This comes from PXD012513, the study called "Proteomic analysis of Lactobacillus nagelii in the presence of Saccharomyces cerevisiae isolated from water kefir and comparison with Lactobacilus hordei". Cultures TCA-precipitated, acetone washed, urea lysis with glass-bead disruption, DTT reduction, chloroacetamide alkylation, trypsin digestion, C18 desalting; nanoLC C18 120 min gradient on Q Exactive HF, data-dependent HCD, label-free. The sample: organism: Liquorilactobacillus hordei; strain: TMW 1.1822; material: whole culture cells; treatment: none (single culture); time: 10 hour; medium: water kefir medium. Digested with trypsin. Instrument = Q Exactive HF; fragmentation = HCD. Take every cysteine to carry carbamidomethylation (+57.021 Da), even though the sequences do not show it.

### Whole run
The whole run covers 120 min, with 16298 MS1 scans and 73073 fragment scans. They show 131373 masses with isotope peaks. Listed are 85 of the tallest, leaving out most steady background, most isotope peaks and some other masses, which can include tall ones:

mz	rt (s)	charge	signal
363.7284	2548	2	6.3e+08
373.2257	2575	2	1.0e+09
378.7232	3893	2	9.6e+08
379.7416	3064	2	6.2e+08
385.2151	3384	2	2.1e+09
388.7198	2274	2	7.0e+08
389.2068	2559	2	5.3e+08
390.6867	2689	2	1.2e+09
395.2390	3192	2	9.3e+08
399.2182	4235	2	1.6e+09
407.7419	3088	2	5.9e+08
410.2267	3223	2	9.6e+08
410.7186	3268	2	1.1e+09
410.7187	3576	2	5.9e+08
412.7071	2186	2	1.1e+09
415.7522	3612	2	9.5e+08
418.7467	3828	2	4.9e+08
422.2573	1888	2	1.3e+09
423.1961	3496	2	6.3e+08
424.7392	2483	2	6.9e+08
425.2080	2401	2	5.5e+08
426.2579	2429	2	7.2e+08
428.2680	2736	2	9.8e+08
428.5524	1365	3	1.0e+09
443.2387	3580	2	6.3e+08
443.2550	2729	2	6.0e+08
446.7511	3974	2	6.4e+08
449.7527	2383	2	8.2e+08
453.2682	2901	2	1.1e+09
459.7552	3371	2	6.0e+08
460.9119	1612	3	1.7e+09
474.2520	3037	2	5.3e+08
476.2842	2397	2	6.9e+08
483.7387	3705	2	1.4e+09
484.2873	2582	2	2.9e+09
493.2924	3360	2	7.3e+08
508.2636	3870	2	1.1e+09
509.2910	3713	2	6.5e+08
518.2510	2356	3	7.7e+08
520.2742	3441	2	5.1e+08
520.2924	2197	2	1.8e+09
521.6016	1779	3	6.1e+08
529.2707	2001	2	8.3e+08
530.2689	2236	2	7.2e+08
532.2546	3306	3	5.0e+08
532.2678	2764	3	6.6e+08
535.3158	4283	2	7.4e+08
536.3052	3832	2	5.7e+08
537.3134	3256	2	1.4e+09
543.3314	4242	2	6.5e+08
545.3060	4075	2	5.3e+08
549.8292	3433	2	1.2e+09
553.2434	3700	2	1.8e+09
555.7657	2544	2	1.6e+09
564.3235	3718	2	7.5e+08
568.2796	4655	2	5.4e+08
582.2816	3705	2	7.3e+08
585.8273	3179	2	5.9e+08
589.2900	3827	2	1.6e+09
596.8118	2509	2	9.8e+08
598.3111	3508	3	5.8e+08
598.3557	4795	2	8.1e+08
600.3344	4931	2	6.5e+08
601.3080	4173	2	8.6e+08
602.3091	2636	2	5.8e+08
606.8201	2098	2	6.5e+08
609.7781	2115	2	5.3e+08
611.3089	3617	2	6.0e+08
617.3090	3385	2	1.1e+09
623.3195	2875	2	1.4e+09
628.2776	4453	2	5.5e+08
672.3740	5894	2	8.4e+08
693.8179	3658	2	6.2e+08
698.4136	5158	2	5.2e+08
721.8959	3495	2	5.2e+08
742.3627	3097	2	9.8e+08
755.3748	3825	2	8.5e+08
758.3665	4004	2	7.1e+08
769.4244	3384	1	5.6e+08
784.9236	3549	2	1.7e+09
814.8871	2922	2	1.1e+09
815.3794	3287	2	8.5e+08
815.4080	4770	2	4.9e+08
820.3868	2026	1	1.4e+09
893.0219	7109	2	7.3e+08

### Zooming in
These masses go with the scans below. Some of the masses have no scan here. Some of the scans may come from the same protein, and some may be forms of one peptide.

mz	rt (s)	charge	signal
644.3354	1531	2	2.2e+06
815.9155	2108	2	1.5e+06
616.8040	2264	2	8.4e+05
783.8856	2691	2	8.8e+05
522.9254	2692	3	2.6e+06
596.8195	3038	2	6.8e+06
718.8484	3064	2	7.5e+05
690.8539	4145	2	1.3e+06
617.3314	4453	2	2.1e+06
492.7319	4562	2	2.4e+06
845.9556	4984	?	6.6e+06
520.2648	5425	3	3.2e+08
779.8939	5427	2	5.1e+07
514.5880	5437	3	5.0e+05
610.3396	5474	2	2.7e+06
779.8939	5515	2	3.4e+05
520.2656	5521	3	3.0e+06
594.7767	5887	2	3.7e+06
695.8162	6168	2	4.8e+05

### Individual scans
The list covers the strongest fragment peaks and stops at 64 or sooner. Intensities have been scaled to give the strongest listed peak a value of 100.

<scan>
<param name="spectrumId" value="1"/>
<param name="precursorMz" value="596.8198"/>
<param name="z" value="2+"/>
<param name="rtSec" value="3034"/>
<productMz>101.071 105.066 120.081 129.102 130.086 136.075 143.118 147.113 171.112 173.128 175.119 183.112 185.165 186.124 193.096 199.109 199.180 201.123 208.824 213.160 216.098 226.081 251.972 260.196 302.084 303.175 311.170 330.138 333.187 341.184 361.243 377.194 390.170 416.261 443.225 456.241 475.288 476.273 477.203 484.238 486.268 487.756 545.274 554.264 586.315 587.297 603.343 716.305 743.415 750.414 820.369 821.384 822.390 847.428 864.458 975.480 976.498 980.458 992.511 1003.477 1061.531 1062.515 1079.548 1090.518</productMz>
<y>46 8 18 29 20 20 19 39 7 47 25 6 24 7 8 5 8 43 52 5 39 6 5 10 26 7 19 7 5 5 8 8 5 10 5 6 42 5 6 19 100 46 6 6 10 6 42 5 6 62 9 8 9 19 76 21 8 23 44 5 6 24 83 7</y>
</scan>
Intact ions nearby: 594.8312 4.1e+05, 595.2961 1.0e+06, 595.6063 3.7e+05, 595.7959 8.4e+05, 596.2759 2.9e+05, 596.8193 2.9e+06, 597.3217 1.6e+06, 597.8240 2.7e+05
Call: ISQNFQNTLK - 99%
From: Glycosyl transferase family 2 (BSQ49_06795, A0A3S6QPL5, Liquorilactobacillus hordei)
Annotation: 147.113 = y1, 260.196 = y2, 361.243 = y3, 475.288 = y4, 603.343 = y5, 750.414 = y6, 864.458 = y7, 992.511 = y8, 1079.548 = y9, 201.123 = b2, 443.225 = b4, 129.102 = y1-H2O, 130.086 = y1-NH3, 586.315 = y5-NH3, 847.428 = y7-NH3, 975.480 = y8-NH3, 487.756 = y8-H2O^2+, 1061.531 = y9-H2O, 1062.515 = y9-NH3, 183.112 = b2-H2O, 311.170 = b3-H2O, 173.128 = a2, 216.098 = internal SQ, 330.138 = internal SQN, 101.071 = immonium Q, 120.081 = immonium F

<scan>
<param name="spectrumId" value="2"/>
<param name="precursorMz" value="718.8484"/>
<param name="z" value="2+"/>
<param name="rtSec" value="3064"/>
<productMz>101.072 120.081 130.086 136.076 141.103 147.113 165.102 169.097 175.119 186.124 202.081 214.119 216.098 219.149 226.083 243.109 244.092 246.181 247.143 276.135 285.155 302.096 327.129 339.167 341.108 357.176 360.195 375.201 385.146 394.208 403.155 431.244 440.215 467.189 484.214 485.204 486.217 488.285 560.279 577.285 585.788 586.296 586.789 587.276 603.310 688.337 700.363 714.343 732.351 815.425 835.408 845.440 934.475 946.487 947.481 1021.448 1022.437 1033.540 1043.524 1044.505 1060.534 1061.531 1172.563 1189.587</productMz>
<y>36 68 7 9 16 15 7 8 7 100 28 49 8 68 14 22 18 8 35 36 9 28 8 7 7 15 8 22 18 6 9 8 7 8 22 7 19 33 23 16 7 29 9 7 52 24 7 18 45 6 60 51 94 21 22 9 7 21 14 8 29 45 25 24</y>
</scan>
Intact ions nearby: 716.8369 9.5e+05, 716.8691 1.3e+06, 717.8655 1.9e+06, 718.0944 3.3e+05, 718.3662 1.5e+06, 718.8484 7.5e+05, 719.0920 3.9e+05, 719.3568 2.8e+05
Call: SNNSVVFQEAANR via the M+1 peak - 99%
From: Ornithine carbamoyltransferase (BSQ49_10290, A0A3Q8CA80, Liquorilactobacillus hordei)
Annotation: 175.119 = y1, 360.195 = y3, 560.279 = y5, 688.337 = y6, 835.408 = y7, 934.475 = y8, 1033.540 = y9, 202.081 = b2, 403.155 = b4, 385.146 = b4-H2O, 484.214 = b5-H2O, 485.204 = b5-NH3, 375.201 = internal VFQ, 101.072 = immonium Q, 120.081 = immonium F

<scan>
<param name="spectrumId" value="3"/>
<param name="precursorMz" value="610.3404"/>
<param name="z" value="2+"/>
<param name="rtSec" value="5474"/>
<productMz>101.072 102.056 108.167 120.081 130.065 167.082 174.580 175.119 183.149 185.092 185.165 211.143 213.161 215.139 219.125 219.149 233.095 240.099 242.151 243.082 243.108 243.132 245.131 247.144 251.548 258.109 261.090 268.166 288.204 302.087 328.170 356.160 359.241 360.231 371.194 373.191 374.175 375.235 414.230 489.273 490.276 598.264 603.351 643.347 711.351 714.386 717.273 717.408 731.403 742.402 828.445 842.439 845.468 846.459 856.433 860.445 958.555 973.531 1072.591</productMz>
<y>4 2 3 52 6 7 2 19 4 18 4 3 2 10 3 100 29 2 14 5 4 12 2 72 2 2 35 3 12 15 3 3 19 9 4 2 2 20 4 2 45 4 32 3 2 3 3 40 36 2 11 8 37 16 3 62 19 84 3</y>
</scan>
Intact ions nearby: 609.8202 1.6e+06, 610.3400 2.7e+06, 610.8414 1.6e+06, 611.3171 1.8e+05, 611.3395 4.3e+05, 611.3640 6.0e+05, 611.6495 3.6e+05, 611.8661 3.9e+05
Call: FVIEQLDSLR - 90%
From: Glycosyl transferase family 2 (BSQ49_06795, A0A3S6QPL5, Liquorilactobacillus hordei)
Annotation: 175.119 = y1, 288.204 = y2, 375.235 = y3, 603.351 = y5, 731.403 = y6, 860.445 = y7, 973.531 = y8, 1072.591 = y9, 247.144 = b2, 360.231 = b3, 489.273 = b4, 714.386 = y6-NH3, 842.439 = y7-H2O, 219.149 = a2, 185.165 = internal VI-CO, 213.161 = internal VI, 215.139 = internal IE-CO, 240.099 = internal EQ-H2O, 242.151 = internal QL, 243.132 = internal IE, 258.109 = internal EQ, 371.194 = internal IEQ, 101.072 = immonium Q, 102.056 = immonium E, 120.081 = immonium F
Likely co-fragmented peptide: EMIQNIMALR (2+, m/z 609.82): 261.090 = b2, 359.241 = y3, 374.175 = b3, 717.408 = y6, 845.468 = y7, 958.555 = y8

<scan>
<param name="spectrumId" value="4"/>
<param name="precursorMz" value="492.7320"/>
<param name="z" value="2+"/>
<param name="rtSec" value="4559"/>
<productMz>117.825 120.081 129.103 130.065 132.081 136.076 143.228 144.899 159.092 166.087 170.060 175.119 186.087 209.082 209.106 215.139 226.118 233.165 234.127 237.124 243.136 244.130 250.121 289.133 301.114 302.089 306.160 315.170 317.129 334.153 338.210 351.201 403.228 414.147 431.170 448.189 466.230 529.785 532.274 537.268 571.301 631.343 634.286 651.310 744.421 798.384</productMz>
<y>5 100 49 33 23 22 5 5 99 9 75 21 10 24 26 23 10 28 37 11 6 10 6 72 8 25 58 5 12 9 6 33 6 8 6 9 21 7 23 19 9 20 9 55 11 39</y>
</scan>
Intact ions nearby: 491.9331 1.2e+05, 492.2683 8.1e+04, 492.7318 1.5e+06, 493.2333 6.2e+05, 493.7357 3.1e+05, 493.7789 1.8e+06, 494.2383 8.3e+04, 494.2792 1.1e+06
Call: WFNADKGF - 99%
From: Cold-shock protein (BSQ49_01360, A0A3S6QM11, Liquorilactobacillus hordei)
Annotation: 166.087 = y1, 351.201 = y3, 466.230 = y4, 537.268 = y5, 651.310 = y6, 798.384 = y7, 334.153 = b2, 448.189 = b3, 634.286 = y6-NH3, 431.170 = b3-NH3, 306.160 = a2, 186.087 = internal NA, 244.130 = internal DK, 301.114 = internal NAD, 120.081 = immonium F, 159.092 = immonium W

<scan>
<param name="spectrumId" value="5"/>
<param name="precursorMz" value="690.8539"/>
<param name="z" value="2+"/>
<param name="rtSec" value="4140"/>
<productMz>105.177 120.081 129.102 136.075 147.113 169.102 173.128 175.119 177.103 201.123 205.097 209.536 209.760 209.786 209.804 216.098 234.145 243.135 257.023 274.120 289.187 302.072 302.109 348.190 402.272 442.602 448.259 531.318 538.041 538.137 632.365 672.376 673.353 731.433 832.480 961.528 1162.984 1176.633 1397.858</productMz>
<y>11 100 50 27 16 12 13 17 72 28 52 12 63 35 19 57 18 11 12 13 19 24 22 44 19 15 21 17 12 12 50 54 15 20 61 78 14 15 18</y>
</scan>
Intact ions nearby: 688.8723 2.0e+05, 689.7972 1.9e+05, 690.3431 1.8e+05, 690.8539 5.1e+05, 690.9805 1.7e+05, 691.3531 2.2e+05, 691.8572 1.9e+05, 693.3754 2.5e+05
Call: GFSQETVTELAAK - 99%
From: Ornithine carbamoyltransferase (BSQ49_10290, A0A3Q8CA80, Liquorilactobacillus hordei)
Annotation: 147.113 = y1, 289.187 = y3, 402.272 = y4, 531.318 = y5, 632.365 = y6, 731.433 = y7, 832.480 = y8, 961.528 = y9, 1176.633 = y11, 205.097 = b2, 129.102 = y1-H2O, 201.123 = y2-NH3, 274.120 = b3-H2O, 177.103 = a2, 216.098 = internal SQ, 243.135 = internal EL, 120.081 = immonium F

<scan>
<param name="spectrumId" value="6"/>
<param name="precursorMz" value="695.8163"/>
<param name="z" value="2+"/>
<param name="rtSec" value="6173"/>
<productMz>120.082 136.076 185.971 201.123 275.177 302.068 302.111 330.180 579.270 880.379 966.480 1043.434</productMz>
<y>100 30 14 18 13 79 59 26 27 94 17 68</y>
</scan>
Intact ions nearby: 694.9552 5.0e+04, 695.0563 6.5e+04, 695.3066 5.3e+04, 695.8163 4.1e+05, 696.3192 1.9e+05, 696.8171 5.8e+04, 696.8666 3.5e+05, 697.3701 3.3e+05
Call: LSFYWDCFPR - 90%
From: Glycosyl transferase family 2 (BSQ49_06795, A0A3S6QPL5, Liquorilactobacillus hordei)
Annotation: 579.270 = y4, 880.379 = y6, 1043.434 = y7, 201.123 = b2, 330.180 = b3-H2O, 302.111 = internal WD, 120.082 = immonium F, 136.076 = immonium Y

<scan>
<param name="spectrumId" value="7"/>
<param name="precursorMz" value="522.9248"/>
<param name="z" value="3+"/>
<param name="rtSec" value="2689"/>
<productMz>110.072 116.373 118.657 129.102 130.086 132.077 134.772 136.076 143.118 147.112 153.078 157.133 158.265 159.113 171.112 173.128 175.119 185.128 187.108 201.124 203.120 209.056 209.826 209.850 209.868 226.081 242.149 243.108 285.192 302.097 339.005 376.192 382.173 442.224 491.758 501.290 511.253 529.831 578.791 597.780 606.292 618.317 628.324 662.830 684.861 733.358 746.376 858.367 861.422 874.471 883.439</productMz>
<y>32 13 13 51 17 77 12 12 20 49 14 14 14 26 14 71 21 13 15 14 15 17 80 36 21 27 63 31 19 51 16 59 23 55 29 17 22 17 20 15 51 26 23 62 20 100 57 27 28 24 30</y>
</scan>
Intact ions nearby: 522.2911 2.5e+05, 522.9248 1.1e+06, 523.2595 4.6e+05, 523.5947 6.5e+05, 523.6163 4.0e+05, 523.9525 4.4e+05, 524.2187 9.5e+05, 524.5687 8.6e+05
Call: NQLNDVHQEISNR - 99%
From: IrrE N-terminal-like domain-containing protein (BSQ49_11875, A0A3S6QSA1, Liquorilactobacillus hordei)
Annotation: 175.119 = y1, 376.192 = y3, 618.317 = y5, 746.376 = y6, 883.439 = y7, 442.224 = y7^2+, 491.758 = y8^2+, 606.292 = y10^2+, 662.830 = y11^2+, 243.108 = b2, 597.780 = y10-NH3^2+, 226.081 = b2-NH3, 110.072 = immonium H

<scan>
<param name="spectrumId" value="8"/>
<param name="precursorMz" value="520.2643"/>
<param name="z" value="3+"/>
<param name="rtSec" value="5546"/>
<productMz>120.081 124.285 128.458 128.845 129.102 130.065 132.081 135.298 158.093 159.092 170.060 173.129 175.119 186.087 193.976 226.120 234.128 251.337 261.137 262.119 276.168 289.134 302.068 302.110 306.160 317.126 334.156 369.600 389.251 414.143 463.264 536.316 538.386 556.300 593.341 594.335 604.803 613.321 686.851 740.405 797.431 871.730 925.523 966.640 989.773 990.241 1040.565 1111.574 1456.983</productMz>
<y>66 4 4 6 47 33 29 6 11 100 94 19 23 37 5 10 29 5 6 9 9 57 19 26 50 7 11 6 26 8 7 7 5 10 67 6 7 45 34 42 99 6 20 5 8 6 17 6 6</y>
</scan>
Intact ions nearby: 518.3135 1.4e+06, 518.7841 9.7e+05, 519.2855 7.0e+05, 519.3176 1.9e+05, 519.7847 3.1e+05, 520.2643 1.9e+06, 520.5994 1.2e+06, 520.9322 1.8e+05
Relative to scan 4, the neutral mass is about 574.32 Da heavier. Recurring here: scan 4's b2. Shifted by that mass: that scan's y1 to 740.405 (y6 here), y3 to 925.523 (y8 here), y4 to 1040.565 (y9 here), y5 to 1111.574 (y10 here).
Call: WFNADKGFGFITR - 99%
From: Cold-shock protein (BSQ49_01360, A0A3S6QM11, Liquorilactobacillus hordei)
Annotation: 175.119 = y1, 276.168 = y2, 389.251 = y3, 536.316 = y4, 593.341 = y5, 740.405 = y6, 797.431 = y7, 925.523 = y8, 463.264 = y8^2+, 1040.565 = y9, 1111.574 = y10, 556.300 = y10^2+, 613.321 = y11^2+, 686.851 = y12^2+, 334.156 = b2, 158.093 = y1-NH3, 604.803 = y11-NH3^2+, 306.160 = a2, 186.087 = internal NA, 262.119 = internal FN, 120.081 = immonium F, 159.092 = immonium W

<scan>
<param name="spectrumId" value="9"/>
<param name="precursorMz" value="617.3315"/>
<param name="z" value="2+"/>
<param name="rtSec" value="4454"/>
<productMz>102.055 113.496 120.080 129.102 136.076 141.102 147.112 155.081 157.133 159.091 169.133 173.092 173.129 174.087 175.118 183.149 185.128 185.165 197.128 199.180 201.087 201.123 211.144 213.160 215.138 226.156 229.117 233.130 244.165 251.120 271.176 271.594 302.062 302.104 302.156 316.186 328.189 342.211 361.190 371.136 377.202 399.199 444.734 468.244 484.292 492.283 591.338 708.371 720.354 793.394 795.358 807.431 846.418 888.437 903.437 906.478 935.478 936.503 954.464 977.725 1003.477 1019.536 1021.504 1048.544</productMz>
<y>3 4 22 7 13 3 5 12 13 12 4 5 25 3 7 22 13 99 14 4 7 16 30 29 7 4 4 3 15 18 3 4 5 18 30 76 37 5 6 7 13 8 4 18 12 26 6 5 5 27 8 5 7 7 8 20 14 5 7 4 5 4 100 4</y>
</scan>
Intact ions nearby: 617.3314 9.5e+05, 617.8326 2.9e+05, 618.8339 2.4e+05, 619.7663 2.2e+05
Call: VIDLSDTLTEK - 99%
From: IrrE N-terminal-like domain-containing protein (BSQ49_11875, A0A3S6QSA1, Liquorilactobacillus hordei)
Annotation: 147.112 = y1, 377.202 = y3, 591.338 = y5, 793.394 = y7, 906.478 = y8, 1021.504 = y9, 213.160 = b2, 328.189 = b3, 129.102 = y1-H2O, 444.734 = y8-H2O^2+, 185.165 = a2, 316.186 = internal TLT, 102.055 = immonium E

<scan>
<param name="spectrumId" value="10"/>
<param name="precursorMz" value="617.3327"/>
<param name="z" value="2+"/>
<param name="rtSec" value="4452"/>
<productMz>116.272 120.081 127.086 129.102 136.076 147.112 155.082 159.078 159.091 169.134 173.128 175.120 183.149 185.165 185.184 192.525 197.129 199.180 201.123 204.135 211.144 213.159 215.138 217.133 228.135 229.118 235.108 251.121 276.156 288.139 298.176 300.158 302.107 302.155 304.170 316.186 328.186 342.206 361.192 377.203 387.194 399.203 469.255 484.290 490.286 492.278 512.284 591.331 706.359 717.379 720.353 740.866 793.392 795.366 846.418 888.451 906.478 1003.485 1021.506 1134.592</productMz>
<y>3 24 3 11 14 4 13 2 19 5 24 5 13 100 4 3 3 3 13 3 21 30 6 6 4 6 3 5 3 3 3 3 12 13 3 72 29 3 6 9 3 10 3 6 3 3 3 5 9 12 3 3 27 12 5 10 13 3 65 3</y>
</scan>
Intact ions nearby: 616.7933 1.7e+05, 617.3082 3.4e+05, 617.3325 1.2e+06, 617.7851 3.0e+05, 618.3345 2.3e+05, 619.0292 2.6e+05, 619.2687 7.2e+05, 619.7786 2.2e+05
The same precursor as scan 9 and at about the same time. Shared peaks include scan 9's b2, b3, y1, y3, y5, y7, y8 and y9.
Call: VIDLSDTLTEK - 99%
From: IrrE N-terminal-like domain-containing protein (BSQ49_11875, A0A3S6QSA1, Liquorilactobacillus hordei)
Annotation: 147.112 = y1, 276.156 = y2, 377.203 = y3, 490.286 = y4, 591.331 = y5, 706.359 = y6, 793.392 = y7, 906.478 = y8, 1021.506 = y9, 1134.592 = y10, 213.159 = b2, 328.186 = b3, 129.102 = y1-H2O, 1003.485 = y9-H2O, 185.165 = a2, 173.128 = internal LS-CO, 197.129 = internal TL-H2O, 201.123 = internal LS, 215.138 = internal TL, 229.118 = internal ID, 298.176 = internal TLT-H2O, 316.186 = internal TLT

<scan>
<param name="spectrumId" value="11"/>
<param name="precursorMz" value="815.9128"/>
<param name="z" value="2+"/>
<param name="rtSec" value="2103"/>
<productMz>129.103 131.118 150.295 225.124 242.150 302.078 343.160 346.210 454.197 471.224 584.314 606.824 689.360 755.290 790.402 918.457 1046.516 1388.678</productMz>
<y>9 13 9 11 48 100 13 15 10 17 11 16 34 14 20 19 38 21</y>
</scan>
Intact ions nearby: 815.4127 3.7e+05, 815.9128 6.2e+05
Call: LQNDLQQTTNQAQK via the M+1 peak - 99%
From: IrrE N-terminal-like domain-containing protein (BSQ49_11875, A0A3S6QSA1, Liquorilactobacillus hordei)
Annotation: 346.210 = y3, 689.360 = y6, 790.402 = y7, 918.457 = y8, 1046.516 = y9, 1388.678 = y12, 242.150 = b2, 471.224 = b4, 584.314 = b5, 129.103 = y1-H2O, 225.124 = b2-NH3, 454.197 = b4-NH3, 343.160 = internal NDL

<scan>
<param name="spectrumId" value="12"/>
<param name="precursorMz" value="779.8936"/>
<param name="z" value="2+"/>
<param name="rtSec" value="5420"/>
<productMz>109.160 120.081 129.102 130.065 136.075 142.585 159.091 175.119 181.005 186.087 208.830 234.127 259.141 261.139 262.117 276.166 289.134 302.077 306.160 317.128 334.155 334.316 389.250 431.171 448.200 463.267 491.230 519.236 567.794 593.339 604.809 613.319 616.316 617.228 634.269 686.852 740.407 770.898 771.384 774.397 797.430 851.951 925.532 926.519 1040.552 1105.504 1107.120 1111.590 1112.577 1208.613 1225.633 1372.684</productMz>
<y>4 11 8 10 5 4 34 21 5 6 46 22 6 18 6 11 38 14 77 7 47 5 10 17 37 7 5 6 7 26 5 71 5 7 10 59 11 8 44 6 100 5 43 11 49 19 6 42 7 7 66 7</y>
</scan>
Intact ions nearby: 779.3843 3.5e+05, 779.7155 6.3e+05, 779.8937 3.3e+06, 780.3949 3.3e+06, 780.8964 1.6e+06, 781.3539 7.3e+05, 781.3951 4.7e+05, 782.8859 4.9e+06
Same neutral mass as scan 8, in a different charge state, but 2 min earlier. Shared peaks include that scan's y6, y7, y8, y8^2+, y9, y10, y11^2+ and y12^2+.
Call: WFNADKGFGFITR - 99%
From: Cold-shock protein (BSQ49_01360, A0A3S6QM11, Liquorilactobacillus hordei)
Annotation: 175.119 = y1, 276.166 = y2, 389.250 = y3, 593.339 = y5, 740.407 = y6, 797.430 = y7, 925.532 = y8, 463.267 = y8^2+, 1040.552 = y9, 1111.590 = y10, 1225.633 = y11, 613.319 = y11^2+, 1372.684 = y12, 686.852 = y12^2+, 334.155 = b2, 448.200 = b3, 519.236 = b4, 634.269 = b5, 259.141 = y2-NH3, 1208.613 = y11-NH3, 604.809 = y11-NH3^2+, 431.171 = b3-NH3, 617.228 = b5-NH3, 306.160 = a2, 770.898 = prec-H2O^2+, 771.384 = prec-NH3^2+, 186.087 = internal NA, 262.117 = internal FN, 120.081 = immonium F, 159.091 = immonium W

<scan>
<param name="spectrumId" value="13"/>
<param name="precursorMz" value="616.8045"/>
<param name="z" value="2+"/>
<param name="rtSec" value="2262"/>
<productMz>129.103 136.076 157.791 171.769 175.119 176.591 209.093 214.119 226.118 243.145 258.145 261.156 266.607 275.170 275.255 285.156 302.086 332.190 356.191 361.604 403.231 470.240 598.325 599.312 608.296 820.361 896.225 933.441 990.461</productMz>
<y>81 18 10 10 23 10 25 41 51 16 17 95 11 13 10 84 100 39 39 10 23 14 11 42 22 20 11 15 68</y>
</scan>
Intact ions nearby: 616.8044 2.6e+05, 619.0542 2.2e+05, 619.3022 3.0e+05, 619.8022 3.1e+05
Call: NKGIDNTWER - 90%
From: Nudix hydrolase domain-containing protein (BSQ49_05315, A0A3Q8CLU5, Liquorilactobacillus hordei)
Annotation: 175.119 = y1, 820.361 = y6, 933.441 = y7, 990.461 = y8, 243.145 = b2, 226.118 = b2-NH3, 608.296 = prec-NH3^2+

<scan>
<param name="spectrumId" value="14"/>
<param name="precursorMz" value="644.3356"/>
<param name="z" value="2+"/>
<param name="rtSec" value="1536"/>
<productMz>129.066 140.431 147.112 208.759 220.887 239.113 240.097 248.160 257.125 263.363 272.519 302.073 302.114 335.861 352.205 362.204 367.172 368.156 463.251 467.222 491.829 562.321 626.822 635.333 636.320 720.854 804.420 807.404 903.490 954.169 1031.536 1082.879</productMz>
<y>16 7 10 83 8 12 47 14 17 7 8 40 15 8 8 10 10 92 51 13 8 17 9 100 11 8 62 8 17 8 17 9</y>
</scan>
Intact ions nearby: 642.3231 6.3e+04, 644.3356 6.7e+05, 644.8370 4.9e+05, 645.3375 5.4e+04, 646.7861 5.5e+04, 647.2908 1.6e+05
Call: QQQVNQVTNTK - 99%
From: IrrE N-terminal-like domain-containing protein (BSQ49_11875, A0A3S6QSA1, Liquorilactobacillus hordei)
Annotation: 147.112 = y1, 248.160 = y2, 362.204 = y3, 463.251 = y4, 562.321 = y5, 804.420 = y7, 903.490 = y8, 1031.536 = y9, 257.125 = b2, 239.113 = b2-H2O, 240.097 = b2-NH3, 367.172 = b3-H2O, 368.156 = b3-NH3, 467.222 = b4-NH3, 807.404 = b7-H2O, 635.333 = prec-H2O^2+

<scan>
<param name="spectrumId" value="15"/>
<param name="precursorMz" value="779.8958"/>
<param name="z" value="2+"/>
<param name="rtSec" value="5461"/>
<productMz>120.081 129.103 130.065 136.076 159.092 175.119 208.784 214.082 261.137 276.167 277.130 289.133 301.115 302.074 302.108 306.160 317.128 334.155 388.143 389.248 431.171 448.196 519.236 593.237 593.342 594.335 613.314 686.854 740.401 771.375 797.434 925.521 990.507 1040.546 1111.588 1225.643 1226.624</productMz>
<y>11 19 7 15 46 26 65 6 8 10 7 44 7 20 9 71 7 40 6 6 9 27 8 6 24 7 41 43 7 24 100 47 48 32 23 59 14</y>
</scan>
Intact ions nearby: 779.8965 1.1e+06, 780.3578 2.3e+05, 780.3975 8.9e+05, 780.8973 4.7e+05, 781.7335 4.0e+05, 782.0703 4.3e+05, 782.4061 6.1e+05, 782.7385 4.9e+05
Same precursor as scan 12. Recurring here: scan 12's y6, y7, y8, y9, y10, y11, y11^2+ and y12^2+.
Call: WFNADKGFGFITR - 99%
From: Cold-shock protein (BSQ49_01360, A0A3S6QM11, Liquorilactobacillus hordei)
Annotation: 175.119 = y1, 276.167 = y2, 389.248 = y3, 593.342 = y5, 740.401 = y6, 797.434 = y7, 925.521 = y8, 1040.546 = y9, 1111.588 = y10, 1225.643 = y11, 613.314 = y11^2+, 686.854 = y12^2+, 334.155 = b2, 448.196 = b3, 519.236 = b4, 431.171 = b3-NH3, 306.160 = a2, 771.375 = prec-NH3^2+, 301.115 = internal NAD, 120.081 = immonium F, 159.092 = immonium W

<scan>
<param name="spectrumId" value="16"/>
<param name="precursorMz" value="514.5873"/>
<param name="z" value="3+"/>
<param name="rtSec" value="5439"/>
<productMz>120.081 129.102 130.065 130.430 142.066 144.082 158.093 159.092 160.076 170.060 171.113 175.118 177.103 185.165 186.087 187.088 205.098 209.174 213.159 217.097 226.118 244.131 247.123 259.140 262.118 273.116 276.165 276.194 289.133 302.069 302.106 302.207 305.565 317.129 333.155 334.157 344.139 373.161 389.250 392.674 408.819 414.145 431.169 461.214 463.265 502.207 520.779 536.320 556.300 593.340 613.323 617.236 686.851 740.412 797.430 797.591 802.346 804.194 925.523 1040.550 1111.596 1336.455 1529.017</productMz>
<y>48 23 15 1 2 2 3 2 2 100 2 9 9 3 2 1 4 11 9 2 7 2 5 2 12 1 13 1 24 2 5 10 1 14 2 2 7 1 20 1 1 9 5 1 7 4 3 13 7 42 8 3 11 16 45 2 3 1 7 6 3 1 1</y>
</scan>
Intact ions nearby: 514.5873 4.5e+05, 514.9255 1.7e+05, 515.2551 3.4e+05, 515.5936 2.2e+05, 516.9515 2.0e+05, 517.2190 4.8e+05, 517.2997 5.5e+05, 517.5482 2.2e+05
Call: none found

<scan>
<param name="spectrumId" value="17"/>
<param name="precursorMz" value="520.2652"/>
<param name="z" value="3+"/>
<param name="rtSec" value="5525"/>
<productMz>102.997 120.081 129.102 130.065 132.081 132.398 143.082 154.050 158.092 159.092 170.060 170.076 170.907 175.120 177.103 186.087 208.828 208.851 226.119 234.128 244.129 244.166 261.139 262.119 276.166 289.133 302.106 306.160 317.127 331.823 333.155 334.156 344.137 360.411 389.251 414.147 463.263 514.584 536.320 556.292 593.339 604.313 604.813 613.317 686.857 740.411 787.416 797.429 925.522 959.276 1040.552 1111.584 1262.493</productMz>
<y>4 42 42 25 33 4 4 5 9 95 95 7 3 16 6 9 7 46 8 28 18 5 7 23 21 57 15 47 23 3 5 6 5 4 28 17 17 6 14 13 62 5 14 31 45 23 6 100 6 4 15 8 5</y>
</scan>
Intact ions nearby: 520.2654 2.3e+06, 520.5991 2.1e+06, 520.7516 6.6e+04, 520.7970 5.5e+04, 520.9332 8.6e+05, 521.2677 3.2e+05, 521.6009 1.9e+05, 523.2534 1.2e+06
Same neutral mass as scan 12, at another charge, but 2 min later. Recurring here: that scan's y6, y7, y8, y8^2+, y9, y10, y11^2+ and y12^2+.
Call: WFNADKGFGFITR - 99%
From: Cold-shock protein (BSQ49_01360, A0A3S6QM11, Liquorilactobacillus hordei)
Annotation: 175.120 = y1, 276.166 = y2, 389.251 = y3, 536.320 = y4, 593.339 = y5, 740.411 = y6, 797.429 = y7, 925.522 = y8, 463.263 = y8^2+, 1040.552 = y9, 1111.584 = y10, 556.292 = y10^2+, 613.317 = y11^2+, 686.857 = y12^2+, 334.156 = b2, 158.092 = y1-NH3, 604.313 = y11-H2O^2+, 604.813 = y11-NH3^2+, 306.160 = a2, 514.584 = prec-NH3^3+, 186.087 = internal NA, 244.129 = internal DK, 262.119 = internal FN, 333.155 = internal FNA, 120.081 = immonium F, 159.092 = immonium W

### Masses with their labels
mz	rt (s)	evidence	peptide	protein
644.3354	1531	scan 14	QQQVNQVTNTK	IrrE N-terminal-like domain-containing protein (A0A3S6QSA1)
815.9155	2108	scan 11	LQNDLQQTTNQAQK via the M+1 peak	IrrE N-terminal-like domain-containing protein (A0A3S6QSA1)
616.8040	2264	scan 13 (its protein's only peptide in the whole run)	NKGIDNTWER	Nudix hydrolase domain-containing protein (A0A3Q8CLU5) (rests on one peptide)
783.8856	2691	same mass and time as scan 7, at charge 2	NQLNDVHQEISNR	IrrE N-terminal-like domain-containing protein (A0A3S6QSA1)
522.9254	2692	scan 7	NQLNDVHQEISNR	IrrE N-terminal-like domain-containing protein (A0A3S6QSA1)
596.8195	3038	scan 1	ISQNFQNTLK	Glycosyl transferase family 2 (A0A3S6QPL5)
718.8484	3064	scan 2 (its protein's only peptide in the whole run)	SNNSVVFQEAANR via the M+1 peak	Ornithine carbamoyltransferase (A0A3Q8CA80) (rests on one peptide)
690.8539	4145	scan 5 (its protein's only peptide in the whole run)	GFSQETVTELAAK	Ornithine carbamoyltransferase (A0A3Q8CA80) (rests on one peptide)
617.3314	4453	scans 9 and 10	VIDLSDTLTEK	IrrE N-terminal-like domain-containing protein (A0A3S6QSA1)
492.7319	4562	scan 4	WFNADKGF	Cold-shock protein (A0A3S6QM11)
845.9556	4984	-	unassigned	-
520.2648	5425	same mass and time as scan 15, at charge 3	WFNADKGFGFITR	Cold-shock protein (A0A3S6QM11)
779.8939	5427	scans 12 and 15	WFNADKGFGFITR	Cold-shock protein (A0A3S6QM11)
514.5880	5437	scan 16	unassigned	-
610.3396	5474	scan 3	FVIEQLDSLR	Glycosyl transferase family 2 (A0A3S6QPL5)
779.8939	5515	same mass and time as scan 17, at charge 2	WFNADKGFGFITR	Cold-shock protein (A0A3S6QM11)
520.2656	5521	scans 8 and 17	WFNADKGFGFITR	Cold-shock protein (A0A3S6QM11)
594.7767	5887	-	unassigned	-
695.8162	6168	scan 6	LSFYWDCFPR	Glycosyl transferase family 2 (A0A3S6QPL5)

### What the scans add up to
- Scans 1, 3 and 6: 3 peptides of Glycosyl transferase family 2 (BSQ49_06795, A0A3S6QPL5, Liquorilactobacillus hordei). These scans cover residues 15-24, 231-240 and 283-292 of its 308 residues.
- Scans 2 and 5: 2 peptides of Ornithine carbamoyltransferase (BSQ49_10290, A0A3Q8CA80, Liquorilactobacillus hordei). These scans cover residues 108-120 and 304-316 of its 339 residues.
- Scans 4, 8, 12, 15 and 17: 2 peptides of Cold-shock protein (BSQ49_01360, A0A3S6QM11, Liquorilactobacillus hordei). These scans cover residues 8-20 of its 66 residues.
- Scans 7, 9, 10, 11 and 14: 4 peptides of IrrE N-terminal-like domain-containing protein (BSQ49_11875, A0A3S6QSA1, Liquorilactobacillus hordei). These scans cover residues 277-287, 294-304, 323-336 and 341-353 of its 381 residues.